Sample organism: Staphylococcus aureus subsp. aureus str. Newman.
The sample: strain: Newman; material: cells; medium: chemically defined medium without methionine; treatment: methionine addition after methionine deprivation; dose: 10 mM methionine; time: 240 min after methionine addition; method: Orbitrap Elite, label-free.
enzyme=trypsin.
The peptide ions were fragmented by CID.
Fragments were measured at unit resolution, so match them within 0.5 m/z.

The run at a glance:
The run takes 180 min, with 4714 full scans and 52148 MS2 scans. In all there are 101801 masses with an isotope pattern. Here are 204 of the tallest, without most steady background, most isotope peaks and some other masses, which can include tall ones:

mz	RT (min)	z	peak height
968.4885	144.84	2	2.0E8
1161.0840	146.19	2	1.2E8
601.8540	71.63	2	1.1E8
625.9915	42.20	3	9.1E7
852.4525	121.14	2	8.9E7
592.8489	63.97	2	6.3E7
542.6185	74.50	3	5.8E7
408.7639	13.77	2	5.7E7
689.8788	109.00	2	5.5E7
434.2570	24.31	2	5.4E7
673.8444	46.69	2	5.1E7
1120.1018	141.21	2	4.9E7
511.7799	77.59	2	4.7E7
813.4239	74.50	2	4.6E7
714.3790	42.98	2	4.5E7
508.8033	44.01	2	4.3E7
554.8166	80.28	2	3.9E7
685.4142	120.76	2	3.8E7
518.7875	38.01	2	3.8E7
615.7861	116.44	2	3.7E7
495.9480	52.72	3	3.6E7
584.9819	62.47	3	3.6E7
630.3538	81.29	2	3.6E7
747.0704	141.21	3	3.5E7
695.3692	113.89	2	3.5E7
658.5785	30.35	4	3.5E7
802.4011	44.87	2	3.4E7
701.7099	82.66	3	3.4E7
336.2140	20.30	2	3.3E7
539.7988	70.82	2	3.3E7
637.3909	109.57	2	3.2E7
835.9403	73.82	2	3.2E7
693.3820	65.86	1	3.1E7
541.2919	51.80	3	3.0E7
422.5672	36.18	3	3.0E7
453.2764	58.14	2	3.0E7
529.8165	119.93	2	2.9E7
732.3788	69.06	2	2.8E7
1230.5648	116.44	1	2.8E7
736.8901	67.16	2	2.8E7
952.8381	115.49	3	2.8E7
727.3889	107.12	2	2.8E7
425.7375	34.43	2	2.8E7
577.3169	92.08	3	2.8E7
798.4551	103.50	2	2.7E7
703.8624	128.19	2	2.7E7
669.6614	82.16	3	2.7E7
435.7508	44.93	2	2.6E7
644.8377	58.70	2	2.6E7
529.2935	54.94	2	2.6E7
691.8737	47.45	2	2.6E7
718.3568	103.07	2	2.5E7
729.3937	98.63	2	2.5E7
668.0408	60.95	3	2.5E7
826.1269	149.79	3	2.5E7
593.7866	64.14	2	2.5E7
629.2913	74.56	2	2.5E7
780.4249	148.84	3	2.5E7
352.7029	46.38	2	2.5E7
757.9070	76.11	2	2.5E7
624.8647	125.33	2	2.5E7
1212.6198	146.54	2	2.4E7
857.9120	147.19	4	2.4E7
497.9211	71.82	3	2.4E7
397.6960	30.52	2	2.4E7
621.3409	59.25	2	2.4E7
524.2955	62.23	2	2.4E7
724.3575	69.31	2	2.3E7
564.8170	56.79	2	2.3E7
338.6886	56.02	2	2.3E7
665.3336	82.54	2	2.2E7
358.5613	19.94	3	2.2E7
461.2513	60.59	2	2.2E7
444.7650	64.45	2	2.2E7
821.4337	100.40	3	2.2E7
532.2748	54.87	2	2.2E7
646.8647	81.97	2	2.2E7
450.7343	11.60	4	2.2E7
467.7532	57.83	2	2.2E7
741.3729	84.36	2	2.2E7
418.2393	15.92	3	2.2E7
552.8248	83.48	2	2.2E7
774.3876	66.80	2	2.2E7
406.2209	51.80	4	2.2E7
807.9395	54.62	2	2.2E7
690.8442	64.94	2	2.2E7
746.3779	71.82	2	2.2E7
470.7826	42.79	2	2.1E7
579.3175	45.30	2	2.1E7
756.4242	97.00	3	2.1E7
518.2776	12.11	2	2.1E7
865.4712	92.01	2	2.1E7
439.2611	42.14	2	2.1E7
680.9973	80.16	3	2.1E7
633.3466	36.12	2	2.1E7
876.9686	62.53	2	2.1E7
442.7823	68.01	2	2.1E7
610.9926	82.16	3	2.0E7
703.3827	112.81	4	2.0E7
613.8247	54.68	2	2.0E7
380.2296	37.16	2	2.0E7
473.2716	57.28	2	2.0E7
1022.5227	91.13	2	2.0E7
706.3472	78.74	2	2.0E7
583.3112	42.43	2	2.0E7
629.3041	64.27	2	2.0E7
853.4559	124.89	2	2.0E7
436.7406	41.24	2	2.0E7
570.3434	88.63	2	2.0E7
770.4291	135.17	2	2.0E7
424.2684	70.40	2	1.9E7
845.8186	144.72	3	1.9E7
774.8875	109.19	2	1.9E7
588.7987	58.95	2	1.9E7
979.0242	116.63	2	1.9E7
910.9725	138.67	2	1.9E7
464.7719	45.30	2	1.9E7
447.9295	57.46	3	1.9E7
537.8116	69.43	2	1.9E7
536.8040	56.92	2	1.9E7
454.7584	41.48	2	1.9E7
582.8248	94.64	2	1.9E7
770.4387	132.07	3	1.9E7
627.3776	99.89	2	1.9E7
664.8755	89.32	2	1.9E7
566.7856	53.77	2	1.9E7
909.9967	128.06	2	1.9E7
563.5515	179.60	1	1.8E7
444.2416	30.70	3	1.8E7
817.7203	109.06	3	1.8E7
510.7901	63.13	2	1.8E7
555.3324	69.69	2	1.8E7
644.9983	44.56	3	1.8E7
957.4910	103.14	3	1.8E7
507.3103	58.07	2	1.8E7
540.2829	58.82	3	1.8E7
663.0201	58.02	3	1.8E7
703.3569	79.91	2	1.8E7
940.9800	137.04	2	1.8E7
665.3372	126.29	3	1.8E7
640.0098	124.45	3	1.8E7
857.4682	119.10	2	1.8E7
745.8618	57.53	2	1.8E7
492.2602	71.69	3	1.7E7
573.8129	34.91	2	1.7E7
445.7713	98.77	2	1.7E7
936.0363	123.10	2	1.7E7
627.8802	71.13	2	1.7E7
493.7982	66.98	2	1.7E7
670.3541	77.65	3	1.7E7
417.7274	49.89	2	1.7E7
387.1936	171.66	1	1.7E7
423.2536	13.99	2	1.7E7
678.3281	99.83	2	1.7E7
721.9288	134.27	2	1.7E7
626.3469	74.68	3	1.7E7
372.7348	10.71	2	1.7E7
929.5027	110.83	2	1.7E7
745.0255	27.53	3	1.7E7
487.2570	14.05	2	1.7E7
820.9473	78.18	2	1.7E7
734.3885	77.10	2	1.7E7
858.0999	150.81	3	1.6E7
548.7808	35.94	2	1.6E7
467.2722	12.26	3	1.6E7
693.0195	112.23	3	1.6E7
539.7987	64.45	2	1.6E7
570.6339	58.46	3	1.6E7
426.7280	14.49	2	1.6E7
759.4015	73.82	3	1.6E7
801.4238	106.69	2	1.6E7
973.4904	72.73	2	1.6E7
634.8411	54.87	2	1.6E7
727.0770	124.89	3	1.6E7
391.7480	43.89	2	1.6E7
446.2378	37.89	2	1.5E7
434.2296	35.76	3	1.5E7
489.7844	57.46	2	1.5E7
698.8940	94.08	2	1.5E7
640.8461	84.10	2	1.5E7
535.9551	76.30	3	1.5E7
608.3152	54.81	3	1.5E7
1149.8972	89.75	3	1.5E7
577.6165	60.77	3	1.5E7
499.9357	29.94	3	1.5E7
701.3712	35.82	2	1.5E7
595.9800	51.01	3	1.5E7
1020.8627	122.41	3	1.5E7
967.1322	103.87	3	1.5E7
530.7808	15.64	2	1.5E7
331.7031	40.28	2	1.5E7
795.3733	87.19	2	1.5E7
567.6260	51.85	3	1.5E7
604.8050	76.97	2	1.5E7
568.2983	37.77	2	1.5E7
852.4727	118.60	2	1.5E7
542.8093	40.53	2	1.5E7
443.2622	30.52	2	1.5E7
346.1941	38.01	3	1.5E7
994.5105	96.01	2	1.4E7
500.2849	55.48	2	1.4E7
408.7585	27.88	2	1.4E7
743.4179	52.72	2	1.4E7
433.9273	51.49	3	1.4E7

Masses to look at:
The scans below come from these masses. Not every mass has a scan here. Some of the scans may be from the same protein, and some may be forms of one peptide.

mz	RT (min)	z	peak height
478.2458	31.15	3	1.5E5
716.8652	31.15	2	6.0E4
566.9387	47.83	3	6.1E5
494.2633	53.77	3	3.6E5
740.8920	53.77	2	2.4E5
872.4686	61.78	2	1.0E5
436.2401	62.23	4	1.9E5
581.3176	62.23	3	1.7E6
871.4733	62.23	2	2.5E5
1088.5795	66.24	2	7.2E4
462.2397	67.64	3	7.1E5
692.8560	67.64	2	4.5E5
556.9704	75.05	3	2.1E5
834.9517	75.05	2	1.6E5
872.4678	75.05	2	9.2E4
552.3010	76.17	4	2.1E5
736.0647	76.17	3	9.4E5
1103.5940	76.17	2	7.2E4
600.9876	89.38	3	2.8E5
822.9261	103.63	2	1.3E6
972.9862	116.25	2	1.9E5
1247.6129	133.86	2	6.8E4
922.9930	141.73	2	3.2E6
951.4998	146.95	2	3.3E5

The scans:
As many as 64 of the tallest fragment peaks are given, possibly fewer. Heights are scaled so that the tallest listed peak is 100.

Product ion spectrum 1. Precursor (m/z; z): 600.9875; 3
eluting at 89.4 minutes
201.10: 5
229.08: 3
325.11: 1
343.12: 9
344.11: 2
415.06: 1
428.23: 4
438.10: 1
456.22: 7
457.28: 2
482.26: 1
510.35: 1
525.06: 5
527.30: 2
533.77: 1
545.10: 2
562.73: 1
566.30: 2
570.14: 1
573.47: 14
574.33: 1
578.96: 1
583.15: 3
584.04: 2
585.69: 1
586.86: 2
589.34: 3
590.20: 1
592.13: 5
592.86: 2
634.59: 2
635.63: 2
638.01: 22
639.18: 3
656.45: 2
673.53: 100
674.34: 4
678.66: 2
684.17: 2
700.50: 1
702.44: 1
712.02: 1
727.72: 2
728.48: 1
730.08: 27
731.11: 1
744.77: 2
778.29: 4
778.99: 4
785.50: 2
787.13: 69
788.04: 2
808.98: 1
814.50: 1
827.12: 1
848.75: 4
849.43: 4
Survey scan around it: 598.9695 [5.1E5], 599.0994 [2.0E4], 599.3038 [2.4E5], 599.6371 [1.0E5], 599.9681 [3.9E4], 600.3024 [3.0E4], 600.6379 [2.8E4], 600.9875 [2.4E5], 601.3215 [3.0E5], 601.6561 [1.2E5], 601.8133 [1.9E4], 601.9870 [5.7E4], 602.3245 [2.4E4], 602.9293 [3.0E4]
Proposed sequence: DLNIAEGEAETTLLRR (90%)
Source protein: Probable glycine dehydrogenase (decarboxylating) subunit 1 (gcvPA, P64217)
Interpreted peaks:
- a2, 201.10
- b2, 229.08
- b3, 343.12
- a4, 428.23
- b4, 456.22
- b4 iso1, 457.28
- y14+++, 525.06
- y10++, 573.47
- y11++, 638.01
- y12++, 673.53
- y13++, 730.08
- y14++, 787.13

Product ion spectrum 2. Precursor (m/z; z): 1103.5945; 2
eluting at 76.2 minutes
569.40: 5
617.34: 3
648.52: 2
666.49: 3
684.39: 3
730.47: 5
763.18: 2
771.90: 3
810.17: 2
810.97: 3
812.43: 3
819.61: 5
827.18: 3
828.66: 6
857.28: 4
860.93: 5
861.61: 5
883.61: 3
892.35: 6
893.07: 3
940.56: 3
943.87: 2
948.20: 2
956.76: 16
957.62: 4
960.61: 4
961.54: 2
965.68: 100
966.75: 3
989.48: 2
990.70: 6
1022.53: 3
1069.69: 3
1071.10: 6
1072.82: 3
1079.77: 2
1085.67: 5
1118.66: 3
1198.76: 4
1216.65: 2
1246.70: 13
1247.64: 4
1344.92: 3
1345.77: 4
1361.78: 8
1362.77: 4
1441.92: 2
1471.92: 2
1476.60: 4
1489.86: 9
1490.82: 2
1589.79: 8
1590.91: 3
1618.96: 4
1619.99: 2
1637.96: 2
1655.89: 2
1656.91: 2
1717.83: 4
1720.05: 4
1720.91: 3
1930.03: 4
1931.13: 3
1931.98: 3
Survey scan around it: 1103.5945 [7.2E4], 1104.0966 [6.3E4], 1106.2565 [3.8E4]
Proposed sequence: YIPLTEKDKQEMLQTIGAK (99%)
Source protein: Probable glycine dehydrogenase (decarboxylating) subunit 1 (gcvPA, P64217)
Interpreted peaks:
- y6, 617.34
- y7, 730.47
- y14++, 810.17
- b7-NH3, 828.66
- y8, 861.61
- y17-H2O++, 956.76
- b8, 960.61
- b8 iso1, 961.54
- y17++, 965.68
- y9, 990.70
- y10, 1118.66
- b10-H2O, 1198.76
- b10, 1216.65
- y11, 1246.70
- y11 iso1, 1247.64
- b11, 1345.77
- y12, 1361.78
- y12 iso1, 1362.77
- y13-H2O, 1471.92
- y13, 1489.86
- y13 iso1, 1490.82
- b13, 1589.79
- b13 iso1, 1590.91
- y14, 1618.96
- y14 iso1, 1619.99
- b14, 1717.83
- y15, 1720.05
- y15 iso1, 1720.91
- y17, 1930.03
- y17 iso1, 1931.13

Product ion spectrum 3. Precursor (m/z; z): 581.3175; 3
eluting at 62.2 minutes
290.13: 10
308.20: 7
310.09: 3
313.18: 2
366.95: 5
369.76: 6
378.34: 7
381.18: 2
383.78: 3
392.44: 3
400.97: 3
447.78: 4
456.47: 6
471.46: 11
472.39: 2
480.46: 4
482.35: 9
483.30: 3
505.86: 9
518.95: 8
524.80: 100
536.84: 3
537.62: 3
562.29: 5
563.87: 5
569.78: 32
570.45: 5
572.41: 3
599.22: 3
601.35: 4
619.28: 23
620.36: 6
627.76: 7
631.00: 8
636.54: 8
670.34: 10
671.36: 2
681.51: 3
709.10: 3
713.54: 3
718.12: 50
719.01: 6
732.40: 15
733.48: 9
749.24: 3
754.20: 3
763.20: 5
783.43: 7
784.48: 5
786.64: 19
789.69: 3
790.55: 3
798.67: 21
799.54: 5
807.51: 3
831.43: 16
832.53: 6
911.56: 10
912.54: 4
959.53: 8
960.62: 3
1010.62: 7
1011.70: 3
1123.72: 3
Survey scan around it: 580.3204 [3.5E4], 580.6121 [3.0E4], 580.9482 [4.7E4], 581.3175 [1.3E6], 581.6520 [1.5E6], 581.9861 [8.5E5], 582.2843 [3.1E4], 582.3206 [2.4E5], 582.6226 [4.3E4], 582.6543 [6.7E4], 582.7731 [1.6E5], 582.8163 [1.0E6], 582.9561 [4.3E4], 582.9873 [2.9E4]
Proposed sequence: GLHYQALQVLHTYAK (99%)
Source protein: Probable glycine dehydrogenase (decarboxylating) subunit 1 (gcvPA, P64217)
Interpreted peaks:
- b3-H2O, 290.13
- b3, 308.20
- y3, 381.18
- y8-H2O++, 471.46
- y8++, 480.46
- y4, 482.35
- y4 iso1, 483.30
- b9++, 505.86
- y13-H2O+++ or y13-NH3+++, 518.95
- y13+++, 524.80
- y9++, 536.84
- y10++, 572.41
- b5, 599.22
- y5-H2O, 601.35
- y5, 619.28
- y5 iso1, 620.36
- b11++, 631.00
- y11++, 636.54
- b6, 670.34
- b6 iso1, 671.36
- b12++, 681.51
- y12++, 718.12
- y6, 732.40
- b7, 783.43
- y13++, 786.64
- b14++, 798.67
- y7, 831.43
- y7 iso1, 832.53
- b8, 911.56
- b8 iso1, 912.54
- y8, 959.53
- y8 iso1, 960.62
- b9, 1010.62
- b9 iso1, 1011.70
- b10, 1123.72

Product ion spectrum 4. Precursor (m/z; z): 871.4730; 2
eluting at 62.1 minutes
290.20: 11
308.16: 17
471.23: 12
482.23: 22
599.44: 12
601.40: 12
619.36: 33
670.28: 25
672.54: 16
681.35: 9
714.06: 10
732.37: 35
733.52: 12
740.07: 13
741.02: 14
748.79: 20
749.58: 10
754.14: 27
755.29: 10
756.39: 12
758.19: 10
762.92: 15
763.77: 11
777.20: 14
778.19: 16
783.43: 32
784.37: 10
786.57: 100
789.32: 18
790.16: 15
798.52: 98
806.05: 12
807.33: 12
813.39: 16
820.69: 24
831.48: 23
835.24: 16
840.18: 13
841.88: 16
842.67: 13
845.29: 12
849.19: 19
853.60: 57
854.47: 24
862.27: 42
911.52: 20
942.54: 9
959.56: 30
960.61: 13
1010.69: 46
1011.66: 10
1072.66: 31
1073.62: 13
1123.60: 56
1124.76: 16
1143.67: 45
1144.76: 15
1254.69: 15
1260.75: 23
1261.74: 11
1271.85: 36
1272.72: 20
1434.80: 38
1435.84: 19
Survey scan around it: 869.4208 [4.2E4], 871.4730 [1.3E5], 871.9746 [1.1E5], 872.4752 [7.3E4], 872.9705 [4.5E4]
The same neutral mass as scan 3, at another charge and at about the same time. The peaks in common include that scan's b12++, b14++, y4, y5, y6, y7, y8 and y13++.
Proposed sequence: GLHYQALQVLHTYAK (99%)
Source protein: Probable glycine dehydrogenase (decarboxylating) subunit 1 (gcvPA, P64217)
Interpreted peaks:
- b3-H2O, 290.20
- b3, 308.16
- b4, 471.23
- y4, 482.23
- b5, 599.44
- y5, 619.36
- b6, 670.28
- b12++, 681.35
- y6, 732.37
- y6 iso1, 733.52
- b13++, 762.92
- b7, 783.43
- b7 iso1, 784.37
- y13++, 786.57
- b14++, 798.52
- y7, 831.48
- prec-H2O++, 862.27
- b8, 911.52
- y8-NH3, 942.54
- y8, 959.56
- y8 iso1, 960.61
- b9, 1010.69
- b9 iso1, 1011.66
- y9, 1072.66
- y9 iso1, 1073.62
- b10, 1123.60
- b10 iso1, 1124.76
- y10, 1143.67
- y10 iso1, 1144.76
- y11-NH3, 1254.69
- b11, 1260.75
- b11 iso1, 1261.74
- y11, 1271.85
- y11 iso1, 1272.72
- y12, 1434.80
- y12 iso1, 1435.84

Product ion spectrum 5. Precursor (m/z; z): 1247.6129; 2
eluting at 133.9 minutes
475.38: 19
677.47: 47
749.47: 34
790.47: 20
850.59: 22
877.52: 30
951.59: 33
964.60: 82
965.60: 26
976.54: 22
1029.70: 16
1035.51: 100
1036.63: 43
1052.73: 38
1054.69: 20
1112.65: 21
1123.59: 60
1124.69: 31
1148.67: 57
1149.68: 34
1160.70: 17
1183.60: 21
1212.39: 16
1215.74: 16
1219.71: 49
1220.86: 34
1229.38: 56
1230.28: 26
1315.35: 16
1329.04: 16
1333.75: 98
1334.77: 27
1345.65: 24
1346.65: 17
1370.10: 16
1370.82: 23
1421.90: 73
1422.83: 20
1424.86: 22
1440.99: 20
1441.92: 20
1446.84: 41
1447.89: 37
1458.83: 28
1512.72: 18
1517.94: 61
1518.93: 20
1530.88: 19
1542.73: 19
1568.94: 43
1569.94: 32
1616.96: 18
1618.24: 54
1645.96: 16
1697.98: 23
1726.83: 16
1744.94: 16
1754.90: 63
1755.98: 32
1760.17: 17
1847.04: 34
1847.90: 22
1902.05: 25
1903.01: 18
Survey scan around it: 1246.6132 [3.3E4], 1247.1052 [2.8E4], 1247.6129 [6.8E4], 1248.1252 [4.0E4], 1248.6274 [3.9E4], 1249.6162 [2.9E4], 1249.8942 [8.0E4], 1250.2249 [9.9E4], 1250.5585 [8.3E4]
Proposed sequence: ATSNIC[Carbamidomethyl]SNQALNALASSIAMSALGK selected as M+1 (85%); else none of these (15%)
Source protein: Probable glycine dehydrogenase (decarboxylating) subunit 1 (gcvPA, P64217)
Interpreted peaks:
- y5, 475.38
- y7, 677.47
- y8, 790.47
- y9, 877.52
- y10, 964.60
- y10 iso1, 965.60
- b9, 976.54
- y11, 1035.51
- y11 iso1, 1036.63
- y12, 1148.67
- y12 iso1, 1149.68
- b11, 1160.70
- y13, 1219.71
- y13 iso1, 1220.86
- y14, 1333.75
- y14 iso1, 1334.77
- b13, 1345.65
- b13 iso1, 1346.65
- y15, 1446.84
- y15 iso1, 1447.89
- b14, 1458.83
- b15-NH3, 1512.72
- y16, 1517.94
- y16 iso1, 1518.93
- y17, 1645.96
- y18, 1760.17
- y19, 1847.04
- y19 iso1, 1847.90

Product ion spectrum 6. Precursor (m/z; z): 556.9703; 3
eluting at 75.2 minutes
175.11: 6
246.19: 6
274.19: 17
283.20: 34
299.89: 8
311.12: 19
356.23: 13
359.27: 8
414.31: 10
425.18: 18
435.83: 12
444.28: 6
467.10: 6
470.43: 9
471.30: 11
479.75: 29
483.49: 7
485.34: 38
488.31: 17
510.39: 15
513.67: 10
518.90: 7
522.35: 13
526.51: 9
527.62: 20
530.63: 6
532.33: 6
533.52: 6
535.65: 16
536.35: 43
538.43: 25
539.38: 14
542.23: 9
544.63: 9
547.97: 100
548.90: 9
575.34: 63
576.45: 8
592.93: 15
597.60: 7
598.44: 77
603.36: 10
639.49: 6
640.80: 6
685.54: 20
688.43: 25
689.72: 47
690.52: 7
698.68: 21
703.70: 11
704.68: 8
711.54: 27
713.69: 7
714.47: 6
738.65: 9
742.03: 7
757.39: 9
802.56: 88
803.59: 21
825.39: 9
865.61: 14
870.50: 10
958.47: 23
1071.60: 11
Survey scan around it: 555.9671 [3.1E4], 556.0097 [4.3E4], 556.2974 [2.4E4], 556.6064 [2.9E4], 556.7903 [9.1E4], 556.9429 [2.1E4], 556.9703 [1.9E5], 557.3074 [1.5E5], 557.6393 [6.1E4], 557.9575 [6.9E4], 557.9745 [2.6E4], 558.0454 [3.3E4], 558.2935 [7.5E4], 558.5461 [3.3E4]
Proposed sequence: WIDKDNDALIAPAVK (99%)
Source protein: MutT domain containing protein (NWMN_0431, A0A0H3KEH0)
Interpreted peaks:
- y2, 246.19
- y7++, 356.23
- y4, 414.31
- b7++, 444.28
- b8++, 479.75
- y5, 485.34
- b9++, 536.35
- b10++, 592.93
- y6, 598.44
- y13++, 685.54
- y7, 711.54
- y14++, 742.03
- b8, 958.47
- b9, 1071.60

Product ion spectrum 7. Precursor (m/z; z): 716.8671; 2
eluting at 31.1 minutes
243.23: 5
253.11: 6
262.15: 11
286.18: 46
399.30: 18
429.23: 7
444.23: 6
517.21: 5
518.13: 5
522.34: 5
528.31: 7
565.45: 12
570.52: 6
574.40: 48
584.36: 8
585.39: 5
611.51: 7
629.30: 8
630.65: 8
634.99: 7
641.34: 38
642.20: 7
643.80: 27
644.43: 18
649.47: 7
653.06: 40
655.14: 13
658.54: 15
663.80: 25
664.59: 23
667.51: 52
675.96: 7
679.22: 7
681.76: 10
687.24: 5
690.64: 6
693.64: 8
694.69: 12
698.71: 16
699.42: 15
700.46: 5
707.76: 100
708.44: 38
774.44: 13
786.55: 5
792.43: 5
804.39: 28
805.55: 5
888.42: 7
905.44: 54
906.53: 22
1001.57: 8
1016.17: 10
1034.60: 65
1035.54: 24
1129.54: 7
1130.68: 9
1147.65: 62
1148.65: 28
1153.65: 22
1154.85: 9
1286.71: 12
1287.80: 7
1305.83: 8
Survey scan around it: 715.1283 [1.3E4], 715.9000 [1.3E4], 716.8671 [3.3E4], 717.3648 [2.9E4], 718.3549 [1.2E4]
Proposed sequence: VWIETYGGKHDK (99%)
Source protein: MutT domain containing protein (NWMN_0431, A0A0H3KEH0)
Interpreted peaks:
- y2, 262.15
- b2, 286.18
- y3 or b3, 399.30
- b4, 528.31
- y10-H2O++, 565.45
- y10++, 574.40
- y5, 584.36
- b5-H2O, 611.51
- b5, 629.30
- y6, 641.34
- y6 iso1, 642.20
- b11++, 643.80
- y11-H2O++, 658.54
- y11++, 667.51
- prec-H2O++, 707.76
- b6-H2O, 774.44
- y7-H2O, 786.55
- b6, 792.43
- y7, 804.39
- y7 iso1, 805.55
- y8, 905.44
- b8, 906.53
- y9 or b9, 1034.60
- y10-H2O, 1129.54
- y10-NH3, 1130.68
- y10, 1147.65
- y10 iso1, 1148.65
- b10-H2O, 1153.65
- b11, 1286.71
- b11 iso1, 1287.80

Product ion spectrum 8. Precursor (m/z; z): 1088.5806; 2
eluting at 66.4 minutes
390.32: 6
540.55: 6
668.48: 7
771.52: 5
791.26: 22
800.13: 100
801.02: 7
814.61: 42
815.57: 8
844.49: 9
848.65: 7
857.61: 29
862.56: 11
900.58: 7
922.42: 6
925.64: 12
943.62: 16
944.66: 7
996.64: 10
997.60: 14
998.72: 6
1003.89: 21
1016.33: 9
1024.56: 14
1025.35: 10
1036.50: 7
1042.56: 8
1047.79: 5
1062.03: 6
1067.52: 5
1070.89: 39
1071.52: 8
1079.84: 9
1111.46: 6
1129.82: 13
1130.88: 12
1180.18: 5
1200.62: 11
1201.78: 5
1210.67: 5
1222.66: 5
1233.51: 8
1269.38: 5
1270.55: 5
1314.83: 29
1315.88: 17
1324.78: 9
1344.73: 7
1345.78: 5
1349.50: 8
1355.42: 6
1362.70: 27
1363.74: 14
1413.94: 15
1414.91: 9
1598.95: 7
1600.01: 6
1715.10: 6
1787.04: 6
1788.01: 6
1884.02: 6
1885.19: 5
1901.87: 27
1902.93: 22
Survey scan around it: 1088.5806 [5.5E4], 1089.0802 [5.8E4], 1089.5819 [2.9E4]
Proposed sequence: no reliable match

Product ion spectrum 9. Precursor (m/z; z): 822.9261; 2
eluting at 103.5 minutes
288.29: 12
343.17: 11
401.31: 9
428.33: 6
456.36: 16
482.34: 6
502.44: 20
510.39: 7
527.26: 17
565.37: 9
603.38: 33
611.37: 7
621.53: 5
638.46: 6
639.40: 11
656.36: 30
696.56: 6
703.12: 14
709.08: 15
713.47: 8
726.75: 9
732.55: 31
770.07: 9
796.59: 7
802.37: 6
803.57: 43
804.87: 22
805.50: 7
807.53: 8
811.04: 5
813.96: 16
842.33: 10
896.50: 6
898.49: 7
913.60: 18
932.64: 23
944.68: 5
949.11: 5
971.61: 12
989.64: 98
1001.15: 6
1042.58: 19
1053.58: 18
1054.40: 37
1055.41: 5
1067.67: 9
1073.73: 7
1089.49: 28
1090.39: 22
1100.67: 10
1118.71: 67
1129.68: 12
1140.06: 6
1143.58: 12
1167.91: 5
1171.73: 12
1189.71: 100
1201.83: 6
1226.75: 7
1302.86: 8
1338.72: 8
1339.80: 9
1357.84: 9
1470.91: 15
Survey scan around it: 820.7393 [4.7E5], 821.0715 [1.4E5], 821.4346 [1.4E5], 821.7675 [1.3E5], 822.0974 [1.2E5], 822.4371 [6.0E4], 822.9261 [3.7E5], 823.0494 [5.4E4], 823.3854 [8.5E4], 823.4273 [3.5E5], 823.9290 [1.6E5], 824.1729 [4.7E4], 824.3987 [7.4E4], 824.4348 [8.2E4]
Against scan 1, this peptide measures about 156.10 Da lighter. Shared peaks include that scan's b3 and b4. Shifted by that mass, divided by the ion's charge: scan 1's y14++ to 709.08 (y13++ here).
Proposed sequence: DLNIAEGEAETTLLR (99%)
Source protein: Probable glycine dehydrogenase (decarboxylating) subunit 1 (gcvPA, P64217)
Interpreted peaks:
- y2, 288.29
- b3, 343.17
- y3, 401.31
- a4, 428.33
- b4, 456.36
- y4, 502.44
- b5-NH3, 510.39
- b5, 527.26
- y5, 603.38
- b6-H2O, 638.46
- b6-NH3, 639.40
- b6, 656.36
- b7-NH3, 696.56
- y13++, 709.08
- b7, 713.47
- y6, 732.55
- y7, 803.57
- prec-H2O++, 813.96
- b9-NH3, 896.50
- b9, 913.60
- y8, 932.64
- y9-H2O, 971.61
- y9, 989.64
- b10, 1042.58
- y10-H2O, 1100.67
- y10, 1118.71
- b11, 1143.58
- y11-H2O, 1171.73
- y11, 1189.71
- b12-H2O, 1226.75
- y12, 1302.86
- b13-H2O, 1339.80
- b13, 1357.84
- b14, 1470.91

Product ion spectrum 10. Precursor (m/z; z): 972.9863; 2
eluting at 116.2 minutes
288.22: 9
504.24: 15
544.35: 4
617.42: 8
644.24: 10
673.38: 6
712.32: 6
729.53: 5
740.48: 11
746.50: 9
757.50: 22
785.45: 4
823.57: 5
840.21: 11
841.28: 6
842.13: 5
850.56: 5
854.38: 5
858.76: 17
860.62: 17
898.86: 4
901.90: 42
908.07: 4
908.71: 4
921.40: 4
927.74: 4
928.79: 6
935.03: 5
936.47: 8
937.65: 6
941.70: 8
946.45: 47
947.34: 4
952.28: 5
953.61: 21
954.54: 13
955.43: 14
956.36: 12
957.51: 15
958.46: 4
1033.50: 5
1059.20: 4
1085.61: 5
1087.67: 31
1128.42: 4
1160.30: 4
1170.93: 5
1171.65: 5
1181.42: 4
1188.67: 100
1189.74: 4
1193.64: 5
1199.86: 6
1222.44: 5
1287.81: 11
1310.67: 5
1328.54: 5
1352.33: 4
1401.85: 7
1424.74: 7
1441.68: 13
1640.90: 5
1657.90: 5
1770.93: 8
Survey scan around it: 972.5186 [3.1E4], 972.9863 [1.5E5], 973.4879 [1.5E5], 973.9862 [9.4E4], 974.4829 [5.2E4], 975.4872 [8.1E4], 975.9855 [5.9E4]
Proposed sequence: IDWENVTINNEITDIR (99%)
Source protein: MutT domain containing protein (NWMN_0431, A0A0H3KEH0)
Interpreted peaks:
- y2, 288.22
- y4, 504.24
- b4, 544.35
- y5, 617.42
- y11++, 644.24
- b6-NH3, 740.48
- y6, 746.50
- b6, 757.50
- y7, 860.62
- b8-H2O, 953.61
- y8-NH3, 957.51
- y8-NH3 iso1, 958.46
- b9, 1085.61
- y9, 1087.67
- y10, 1188.67
- y10 iso1, 1189.74
- y11, 1287.81
- b11-H2O, 1310.67
- y12, 1401.85
- b12-NH3, 1424.74
- b12, 1441.68
- b14-NH3, 1640.90
- b14, 1657.90
- b15, 1770.93

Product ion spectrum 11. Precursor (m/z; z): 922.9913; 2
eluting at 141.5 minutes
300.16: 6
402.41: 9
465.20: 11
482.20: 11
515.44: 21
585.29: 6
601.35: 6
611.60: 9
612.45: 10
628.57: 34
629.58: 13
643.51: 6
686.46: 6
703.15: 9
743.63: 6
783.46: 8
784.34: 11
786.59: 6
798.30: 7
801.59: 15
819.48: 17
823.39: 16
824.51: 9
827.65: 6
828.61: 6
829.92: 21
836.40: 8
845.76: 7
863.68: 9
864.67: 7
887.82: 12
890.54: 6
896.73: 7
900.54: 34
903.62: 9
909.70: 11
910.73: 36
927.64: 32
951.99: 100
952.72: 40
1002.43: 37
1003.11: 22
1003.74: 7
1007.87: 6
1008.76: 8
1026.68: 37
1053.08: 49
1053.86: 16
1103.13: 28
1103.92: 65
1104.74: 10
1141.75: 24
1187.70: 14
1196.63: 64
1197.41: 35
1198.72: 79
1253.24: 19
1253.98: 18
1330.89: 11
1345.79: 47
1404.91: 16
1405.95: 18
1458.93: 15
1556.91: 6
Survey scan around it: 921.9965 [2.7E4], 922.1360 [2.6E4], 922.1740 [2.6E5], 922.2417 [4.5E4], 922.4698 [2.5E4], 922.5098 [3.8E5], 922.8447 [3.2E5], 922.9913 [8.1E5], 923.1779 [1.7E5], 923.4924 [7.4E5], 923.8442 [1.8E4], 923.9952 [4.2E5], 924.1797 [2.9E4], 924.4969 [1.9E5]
Proposed sequence: SIGELFGDVPSDILLNR (99%)
Source protein: Probable glycine dehydrogenase (decarboxylating) subunit 1 (gcvPA, P64217)
Interpreted peaks:
- y3, 402.41
- y4, 515.44
- y5, 628.57
- y5 iso1, 629.58
- b7-H2O, 686.46
- y6, 743.63
- b8, 819.48
- a9, 890.54
- b9-H2O, 900.54
- y8-H2O, 909.70
- y8, 927.64
- y9-H2O, 1008.76
- y9, 1026.68
- y10, 1141.75
- y11, 1198.72
- b13, 1330.89
- y12, 1345.79
- y13, 1458.93
- b15, 1556.91

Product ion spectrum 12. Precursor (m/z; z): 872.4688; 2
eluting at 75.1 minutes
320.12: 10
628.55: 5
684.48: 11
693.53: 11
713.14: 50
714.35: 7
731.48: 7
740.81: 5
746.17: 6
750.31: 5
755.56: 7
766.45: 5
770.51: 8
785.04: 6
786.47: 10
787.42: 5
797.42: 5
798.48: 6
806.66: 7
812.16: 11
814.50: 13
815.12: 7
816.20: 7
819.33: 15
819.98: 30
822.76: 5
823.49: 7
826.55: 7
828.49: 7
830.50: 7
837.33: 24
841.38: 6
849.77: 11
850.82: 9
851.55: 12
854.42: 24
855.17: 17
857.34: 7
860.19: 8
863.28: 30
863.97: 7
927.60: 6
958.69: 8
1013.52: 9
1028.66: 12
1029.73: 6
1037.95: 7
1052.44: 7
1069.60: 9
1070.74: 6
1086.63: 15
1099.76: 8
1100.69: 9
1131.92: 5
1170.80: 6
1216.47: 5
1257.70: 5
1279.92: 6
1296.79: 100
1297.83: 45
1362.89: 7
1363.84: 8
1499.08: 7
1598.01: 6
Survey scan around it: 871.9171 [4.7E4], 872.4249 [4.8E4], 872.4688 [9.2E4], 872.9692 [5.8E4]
Proposed sequence: [Carbamidomethyl]-FDKPIQQVNEELVK (65%); else FD[Carbamidomethyl]KPIQQVNEELVK (5%); else none of these (30%)
Source protein: Probable glycine dehydrogenase (decarboxylating) subunit 1 (gcvPA, P64217), if the peptide is right
Interpreted peaks for the leading candidate:
- b2, 320.12
- b11-H2O++, 684.48
- b11++, 693.53
- y12++, 713.14
- y6, 731.48
- y13++, 770.51
- b6, 786.47
- b6 iso1, 787.42
- y7, 830.50
- prec-H2O++, 863.28
- y8, 958.69
- b8, 1013.52
- y9-NH3, 1069.60
- y9-NH3 iso1, 1070.74
- y9, 1086.63
- y11, 1296.79
- y11 iso1, 1297.83
- b13, 1598.01

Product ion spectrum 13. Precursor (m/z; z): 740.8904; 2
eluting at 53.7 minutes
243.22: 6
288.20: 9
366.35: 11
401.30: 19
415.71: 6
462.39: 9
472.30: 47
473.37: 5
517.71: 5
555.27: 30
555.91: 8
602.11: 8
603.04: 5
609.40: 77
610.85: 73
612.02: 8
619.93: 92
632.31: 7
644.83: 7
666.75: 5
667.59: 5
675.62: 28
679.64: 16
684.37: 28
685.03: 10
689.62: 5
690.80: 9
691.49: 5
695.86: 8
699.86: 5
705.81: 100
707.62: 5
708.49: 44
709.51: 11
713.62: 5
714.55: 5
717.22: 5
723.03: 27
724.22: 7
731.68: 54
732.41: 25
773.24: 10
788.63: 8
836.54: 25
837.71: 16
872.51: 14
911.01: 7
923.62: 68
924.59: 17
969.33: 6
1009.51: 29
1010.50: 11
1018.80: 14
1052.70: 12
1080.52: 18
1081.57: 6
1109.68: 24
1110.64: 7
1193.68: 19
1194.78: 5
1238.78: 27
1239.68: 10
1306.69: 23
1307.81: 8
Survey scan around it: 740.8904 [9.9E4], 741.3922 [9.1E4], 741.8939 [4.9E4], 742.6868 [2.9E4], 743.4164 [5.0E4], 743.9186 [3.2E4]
Proposed sequence: IEEGESQVHALLR (99%)
Source protein: MutT domain containing protein (NWMN_0431, A0A0H3KEH0)
Interpreted peaks:
- b2, 243.22
- y2, 288.20
- y3, 401.30
- y8++, 462.39
- y4, 472.30
- y4 iso1, 473.37
- y10++, 555.27
- y5, 609.40
- y11-H2O++, 610.85
- y11++, 619.93
- y12-H2O++, 675.62
- y12++, 684.37
- y6-NH3, 691.49
- y6, 708.49
- y6 iso1, 709.51
- prec-H2O++, 731.68
- b7, 773.24
- y7, 836.54
- y7 iso1, 837.71
- b8, 872.51
- y8, 923.62
- y8 iso1, 924.59
- b9, 1009.51
- b9 iso1, 1010.50
- y9, 1052.70
- b10, 1080.52
- b10 iso1, 1081.57
- y10, 1109.68
- y10 iso1, 1110.64
- b11, 1193.68
- b11 iso1, 1194.78
- y11, 1238.78
- y11 iso1, 1239.68
- b12, 1306.69
- b12 iso1, 1307.81

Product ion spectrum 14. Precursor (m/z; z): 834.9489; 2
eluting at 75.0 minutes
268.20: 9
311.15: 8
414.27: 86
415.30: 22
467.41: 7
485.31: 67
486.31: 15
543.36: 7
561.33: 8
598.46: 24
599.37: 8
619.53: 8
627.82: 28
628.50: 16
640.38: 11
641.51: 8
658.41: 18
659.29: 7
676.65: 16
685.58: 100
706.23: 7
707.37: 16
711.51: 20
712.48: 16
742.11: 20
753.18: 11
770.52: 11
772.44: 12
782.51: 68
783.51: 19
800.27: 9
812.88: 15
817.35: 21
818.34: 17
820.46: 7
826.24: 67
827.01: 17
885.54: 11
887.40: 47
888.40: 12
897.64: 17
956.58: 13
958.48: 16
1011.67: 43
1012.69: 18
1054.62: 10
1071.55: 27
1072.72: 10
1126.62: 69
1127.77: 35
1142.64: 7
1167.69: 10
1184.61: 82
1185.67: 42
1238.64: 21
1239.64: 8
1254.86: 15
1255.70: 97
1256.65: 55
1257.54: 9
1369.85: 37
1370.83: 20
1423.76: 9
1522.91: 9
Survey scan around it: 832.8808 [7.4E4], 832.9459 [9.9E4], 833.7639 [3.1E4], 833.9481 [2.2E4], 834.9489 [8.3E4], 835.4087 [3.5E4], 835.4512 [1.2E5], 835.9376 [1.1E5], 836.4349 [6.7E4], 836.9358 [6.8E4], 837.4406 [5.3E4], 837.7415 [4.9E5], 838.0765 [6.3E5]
The same neutral mass as scan 6, at another charge and at about the same time. The peaks in common include scan 6's b8, b9, y4, y5, y6, y7, y13++ and y14++.
Proposed sequence: WIDKDNDALIAPAVK (99%)
Source protein: MutT domain containing protein (NWMN_0431, A0A0H3KEH0)
Interpreted peaks:
- y4, 414.27
- y5-H2O, 467.41
- y5, 485.31
- y5 iso1, 486.31
- b4, 543.36
- y6, 598.46
- y6 iso1, 599.37
- y12++, 627.82
- b5-H2O, 640.38
- b5, 658.41
- b5 iso1, 659.29
- y13++, 685.58
- y7, 711.51
- y14++, 742.11
- b6, 772.44
- y8, 782.51
- y8 iso1, 783.51
- prec-H2O++, 826.24
- b7, 887.40
- b7 iso1, 888.40
- y9, 897.64
- b8, 958.48
- y10, 1011.67
- y10 iso1, 1012.69
- b9-NH3, 1054.62
- b9, 1071.55
- b9 iso1, 1072.72
- y11, 1126.62
- y11 iso1, 1127.77
- b10-NH3, 1167.69
- b10, 1184.61
- b10 iso1, 1185.67
- b11-NH3, 1238.64
- b11-NH3 iso1, 1239.64
- y12, 1254.86
- b11, 1255.70
- b11 iso1, 1256.65
- y13, 1369.85
- y13 iso1, 1370.83
- b13, 1423.76
- b14, 1522.91

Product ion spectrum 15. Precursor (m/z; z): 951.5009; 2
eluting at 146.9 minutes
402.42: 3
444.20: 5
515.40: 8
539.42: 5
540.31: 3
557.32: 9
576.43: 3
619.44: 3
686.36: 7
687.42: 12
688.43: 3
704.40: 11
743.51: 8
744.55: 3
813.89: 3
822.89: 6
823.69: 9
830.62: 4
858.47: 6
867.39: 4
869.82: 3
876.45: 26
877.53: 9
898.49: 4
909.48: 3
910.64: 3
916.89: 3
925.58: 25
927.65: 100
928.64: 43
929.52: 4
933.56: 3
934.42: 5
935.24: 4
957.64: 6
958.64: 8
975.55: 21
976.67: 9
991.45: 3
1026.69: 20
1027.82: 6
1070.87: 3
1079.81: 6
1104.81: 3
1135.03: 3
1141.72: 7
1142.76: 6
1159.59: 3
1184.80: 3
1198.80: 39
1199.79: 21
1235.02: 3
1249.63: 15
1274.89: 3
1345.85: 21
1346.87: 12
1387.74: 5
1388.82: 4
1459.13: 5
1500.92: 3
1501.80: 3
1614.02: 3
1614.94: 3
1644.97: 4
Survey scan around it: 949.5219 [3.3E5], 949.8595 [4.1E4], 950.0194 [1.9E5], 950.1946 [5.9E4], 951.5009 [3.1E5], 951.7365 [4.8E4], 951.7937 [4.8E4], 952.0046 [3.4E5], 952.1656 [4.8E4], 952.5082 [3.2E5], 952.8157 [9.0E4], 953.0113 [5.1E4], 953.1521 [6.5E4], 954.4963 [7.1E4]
Proposed sequence: [Carbamidomethyl]-SIGELFGDVPSDILLNR (50%); else SIGE[Carbamidomethyl]LFGDVPSDILLNR (5%); else none of these (45%)
Source protein: Probable glycine dehydrogenase (decarboxylating) subunit 1 (gcvPA, P64217), if the peptide is right
Interpreted peaks for the leading candidate:
- y3, 402.42
- b4, 444.20
- y4, 515.40
- b5-H2O, 539.42
- b5, 557.32
- b6-H2O, 686.36
- b6-NH3, 687.42
- b6-NH3 iso1, 688.43
- b6, 704.40
- y7, 830.62
- b8-H2O, 858.47
- b8, 876.45
- b8 iso1, 877.53
- y8-NH3, 910.64
- y8, 927.65
- y8 iso1, 928.64
- b9-H2O, 957.64
- b9, 975.55
- b9 iso1, 976.67
- y9, 1026.69
- y9 iso1, 1027.82
- b11, 1159.59
- y11, 1198.80
- y11 iso1, 1199.79
- y12, 1345.85
- y12 iso1, 1346.87
- b13, 1387.74
- b13 iso1, 1388.82
- b14, 1500.92
- b14 iso1, 1501.80
- b15, 1614.02
- b15 iso1, 1614.94
- y15, 1644.97

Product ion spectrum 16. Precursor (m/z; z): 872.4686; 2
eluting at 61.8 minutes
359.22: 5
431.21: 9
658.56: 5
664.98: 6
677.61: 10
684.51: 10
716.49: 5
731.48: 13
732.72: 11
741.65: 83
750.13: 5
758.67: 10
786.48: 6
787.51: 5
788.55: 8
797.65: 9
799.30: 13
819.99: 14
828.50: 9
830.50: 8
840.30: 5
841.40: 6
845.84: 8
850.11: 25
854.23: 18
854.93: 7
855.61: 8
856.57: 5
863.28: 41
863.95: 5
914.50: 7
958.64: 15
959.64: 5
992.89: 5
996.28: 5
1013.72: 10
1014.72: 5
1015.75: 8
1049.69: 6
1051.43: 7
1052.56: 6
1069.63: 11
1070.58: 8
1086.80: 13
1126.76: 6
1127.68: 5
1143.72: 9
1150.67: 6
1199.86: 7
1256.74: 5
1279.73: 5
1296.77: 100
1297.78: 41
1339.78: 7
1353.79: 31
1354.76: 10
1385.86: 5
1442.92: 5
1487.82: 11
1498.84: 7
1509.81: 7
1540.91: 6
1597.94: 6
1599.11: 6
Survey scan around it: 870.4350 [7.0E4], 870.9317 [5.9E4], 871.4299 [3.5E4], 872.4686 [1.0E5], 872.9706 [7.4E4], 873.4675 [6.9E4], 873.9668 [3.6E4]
Proposed sequence: FDK[Carbamidomethyl]PIQQVNEELVK (55%); else [Carbamidomethyl]-FDKPIQQVNEELVK (15%); else none of these (30%)
Source protein: Probable glycine dehydrogenase (decarboxylating) subunit 1 (gcvPA, P64217), if the peptide is right
Interpreted peaks for the leading candidate:
- y3, 359.22
- b3-NH3, 431.21
- b5, 658.56
- y6, 731.48
- y12++, 741.65
- b6, 786.48
- y13++, 799.30
- y7, 830.50
- prec-H2O++, 863.28
- b7, 914.50
- y8, 958.64
- y8 iso1, 959.64
- b8, 1013.72
- b8 iso1, 1014.72
- y9-NH3, 1069.63
- y9-NH3 iso1, 1070.58
- y9, 1086.80
- b9, 1127.68
- y10, 1199.86
- b10, 1256.74
- y11-NH3, 1279.73
- y11, 1296.77
- y11 iso1, 1297.78
- b11, 1385.86
- b12, 1498.84
- b13, 1597.94
- b13 iso1, 1599.11

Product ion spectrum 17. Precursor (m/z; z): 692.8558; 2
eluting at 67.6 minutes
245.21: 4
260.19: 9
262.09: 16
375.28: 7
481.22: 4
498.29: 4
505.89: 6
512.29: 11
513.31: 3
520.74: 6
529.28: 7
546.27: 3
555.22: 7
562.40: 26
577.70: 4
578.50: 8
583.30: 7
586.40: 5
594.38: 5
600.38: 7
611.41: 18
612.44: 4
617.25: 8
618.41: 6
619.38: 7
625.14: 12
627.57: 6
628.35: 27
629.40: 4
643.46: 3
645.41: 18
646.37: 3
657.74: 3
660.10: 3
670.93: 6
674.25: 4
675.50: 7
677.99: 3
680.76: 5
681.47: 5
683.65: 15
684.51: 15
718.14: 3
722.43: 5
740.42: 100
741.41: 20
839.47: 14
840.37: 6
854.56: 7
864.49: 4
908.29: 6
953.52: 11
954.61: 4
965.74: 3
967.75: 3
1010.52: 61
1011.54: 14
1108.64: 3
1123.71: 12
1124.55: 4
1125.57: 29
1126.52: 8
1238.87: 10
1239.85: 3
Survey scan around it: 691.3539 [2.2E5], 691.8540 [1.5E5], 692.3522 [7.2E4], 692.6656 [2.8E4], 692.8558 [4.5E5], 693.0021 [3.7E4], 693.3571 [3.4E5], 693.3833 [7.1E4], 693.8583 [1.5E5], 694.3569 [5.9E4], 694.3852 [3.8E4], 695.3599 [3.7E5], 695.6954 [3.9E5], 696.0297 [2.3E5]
Proposed sequence: FNIGNVPMHDIK (99%)
Source protein: YokE-like PH domain-containing protein (NWMN_2196, A0A0H3KIA8)
Interpreted peaks:
- b2-NH3, 245.21
- y2, 260.19
- b2, 262.09
- y4, 512.29
- y4 iso1, 513.31
- b5-NH3, 529.28
- b5, 546.27
- y10++, 562.40
- y11++, 619.38
- b6-NH3, 628.35
- b6-NH3 iso1, 629.40
- y5, 643.46
- b6, 645.41
- b6 iso1, 646.37
- prec-H2O++, 683.65
- y6-H2O, 722.43
- y6, 740.42
- y6 iso1, 741.41
- y7, 839.47
- y7 iso1, 840.37
- y8, 953.52
- y8 iso1, 954.61
- y9, 1010.52
- y9 iso1, 1011.54
- y10, 1123.71
- y10 iso1, 1124.55
- b10, 1125.57
- b10 iso1, 1126.52

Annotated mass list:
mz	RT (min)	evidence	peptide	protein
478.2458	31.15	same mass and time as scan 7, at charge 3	VWIETYGGKHDK	MutT domain containing protein (A0A0H3KEH0)
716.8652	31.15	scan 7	VWIETYGGKHDK	MutT domain containing protein (A0A0H3KEH0)
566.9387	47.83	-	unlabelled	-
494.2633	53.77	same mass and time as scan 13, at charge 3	IEEGESQVHALLR	MutT domain containing protein (A0A0H3KEH0)
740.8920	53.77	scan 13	IEEGESQVHALLR	MutT domain containing protein (A0A0H3KEH0)
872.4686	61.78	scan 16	FDK[Carbamidomethyl]PIQQVNEELVK (uncertain)	gcvPA, if the peptide is right
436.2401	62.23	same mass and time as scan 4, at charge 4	GLHYQALQVLHTYAK	gcvPA
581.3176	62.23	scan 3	GLHYQALQVLHTYAK	gcvPA
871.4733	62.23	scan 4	GLHYQALQVLHTYAK	gcvPA
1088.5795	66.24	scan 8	unlabelled	-
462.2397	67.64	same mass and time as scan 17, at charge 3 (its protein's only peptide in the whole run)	FNIGNVPMHDIK	YokE-like PH domain-containing protein (A0A0H3KIA8) (rests on one peptide)
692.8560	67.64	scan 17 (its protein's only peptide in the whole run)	FNIGNVPMHDIK	YokE-like PH domain-containing protein (A0A0H3KIA8) (rests on one peptide)
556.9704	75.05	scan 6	WIDKDNDALIAPAVK	MutT domain containing protein (A0A0H3KEH0)
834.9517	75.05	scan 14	WIDKDNDALIAPAVK	MutT domain containing protein (A0A0H3KEH0)
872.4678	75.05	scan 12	[Carbamidomethyl]-FDKPIQQVNEELVK (uncertain)	gcvPA, if the peptide is right
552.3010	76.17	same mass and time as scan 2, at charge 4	YIPLTEKDKQEMLQTIGAK	gcvPA
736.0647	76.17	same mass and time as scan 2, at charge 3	YIPLTEKDKQEMLQTIGAK	gcvPA
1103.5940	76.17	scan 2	YIPLTEKDKQEMLQTIGAK	gcvPA
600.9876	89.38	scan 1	DLNIAEGEAETTLLRR	gcvPA
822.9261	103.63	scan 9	DLNIAEGEAETTLLR	gcvPA
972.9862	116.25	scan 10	IDWENVTINNEITDIR	MutT domain containing protein (A0A0H3KEH0)
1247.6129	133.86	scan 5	ATSNIC[Carbamidomethyl]SNQALNALASSIAMSALGK selected as M+1	gcvPA
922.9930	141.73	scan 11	SIGELFGDVPSDILLNR	gcvPA
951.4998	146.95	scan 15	[Carbamidomethyl]-SIGELFGDVPSDILLNR (only a guess)	gcvPA, if the peptide is right

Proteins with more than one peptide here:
- Scans 1, 2, 3, 4, 5, 9 and 11: 6 peptides of Probable glycine dehydrogenase (decarboxylating) subunit 1 (gcvPA, P64217). These scans cover residues 5-56, 163-177 and 325-349 of its 448 residues. Scans 12, 15 and 16 may belong here too.
- Scans 6, 7, 10, 13 and 14: 4 peptides of MutT domain containing protein (NWMN_0431, A0A0H3KEH0). These scans cover residues 36-48 and 92-134 of its 134 residues.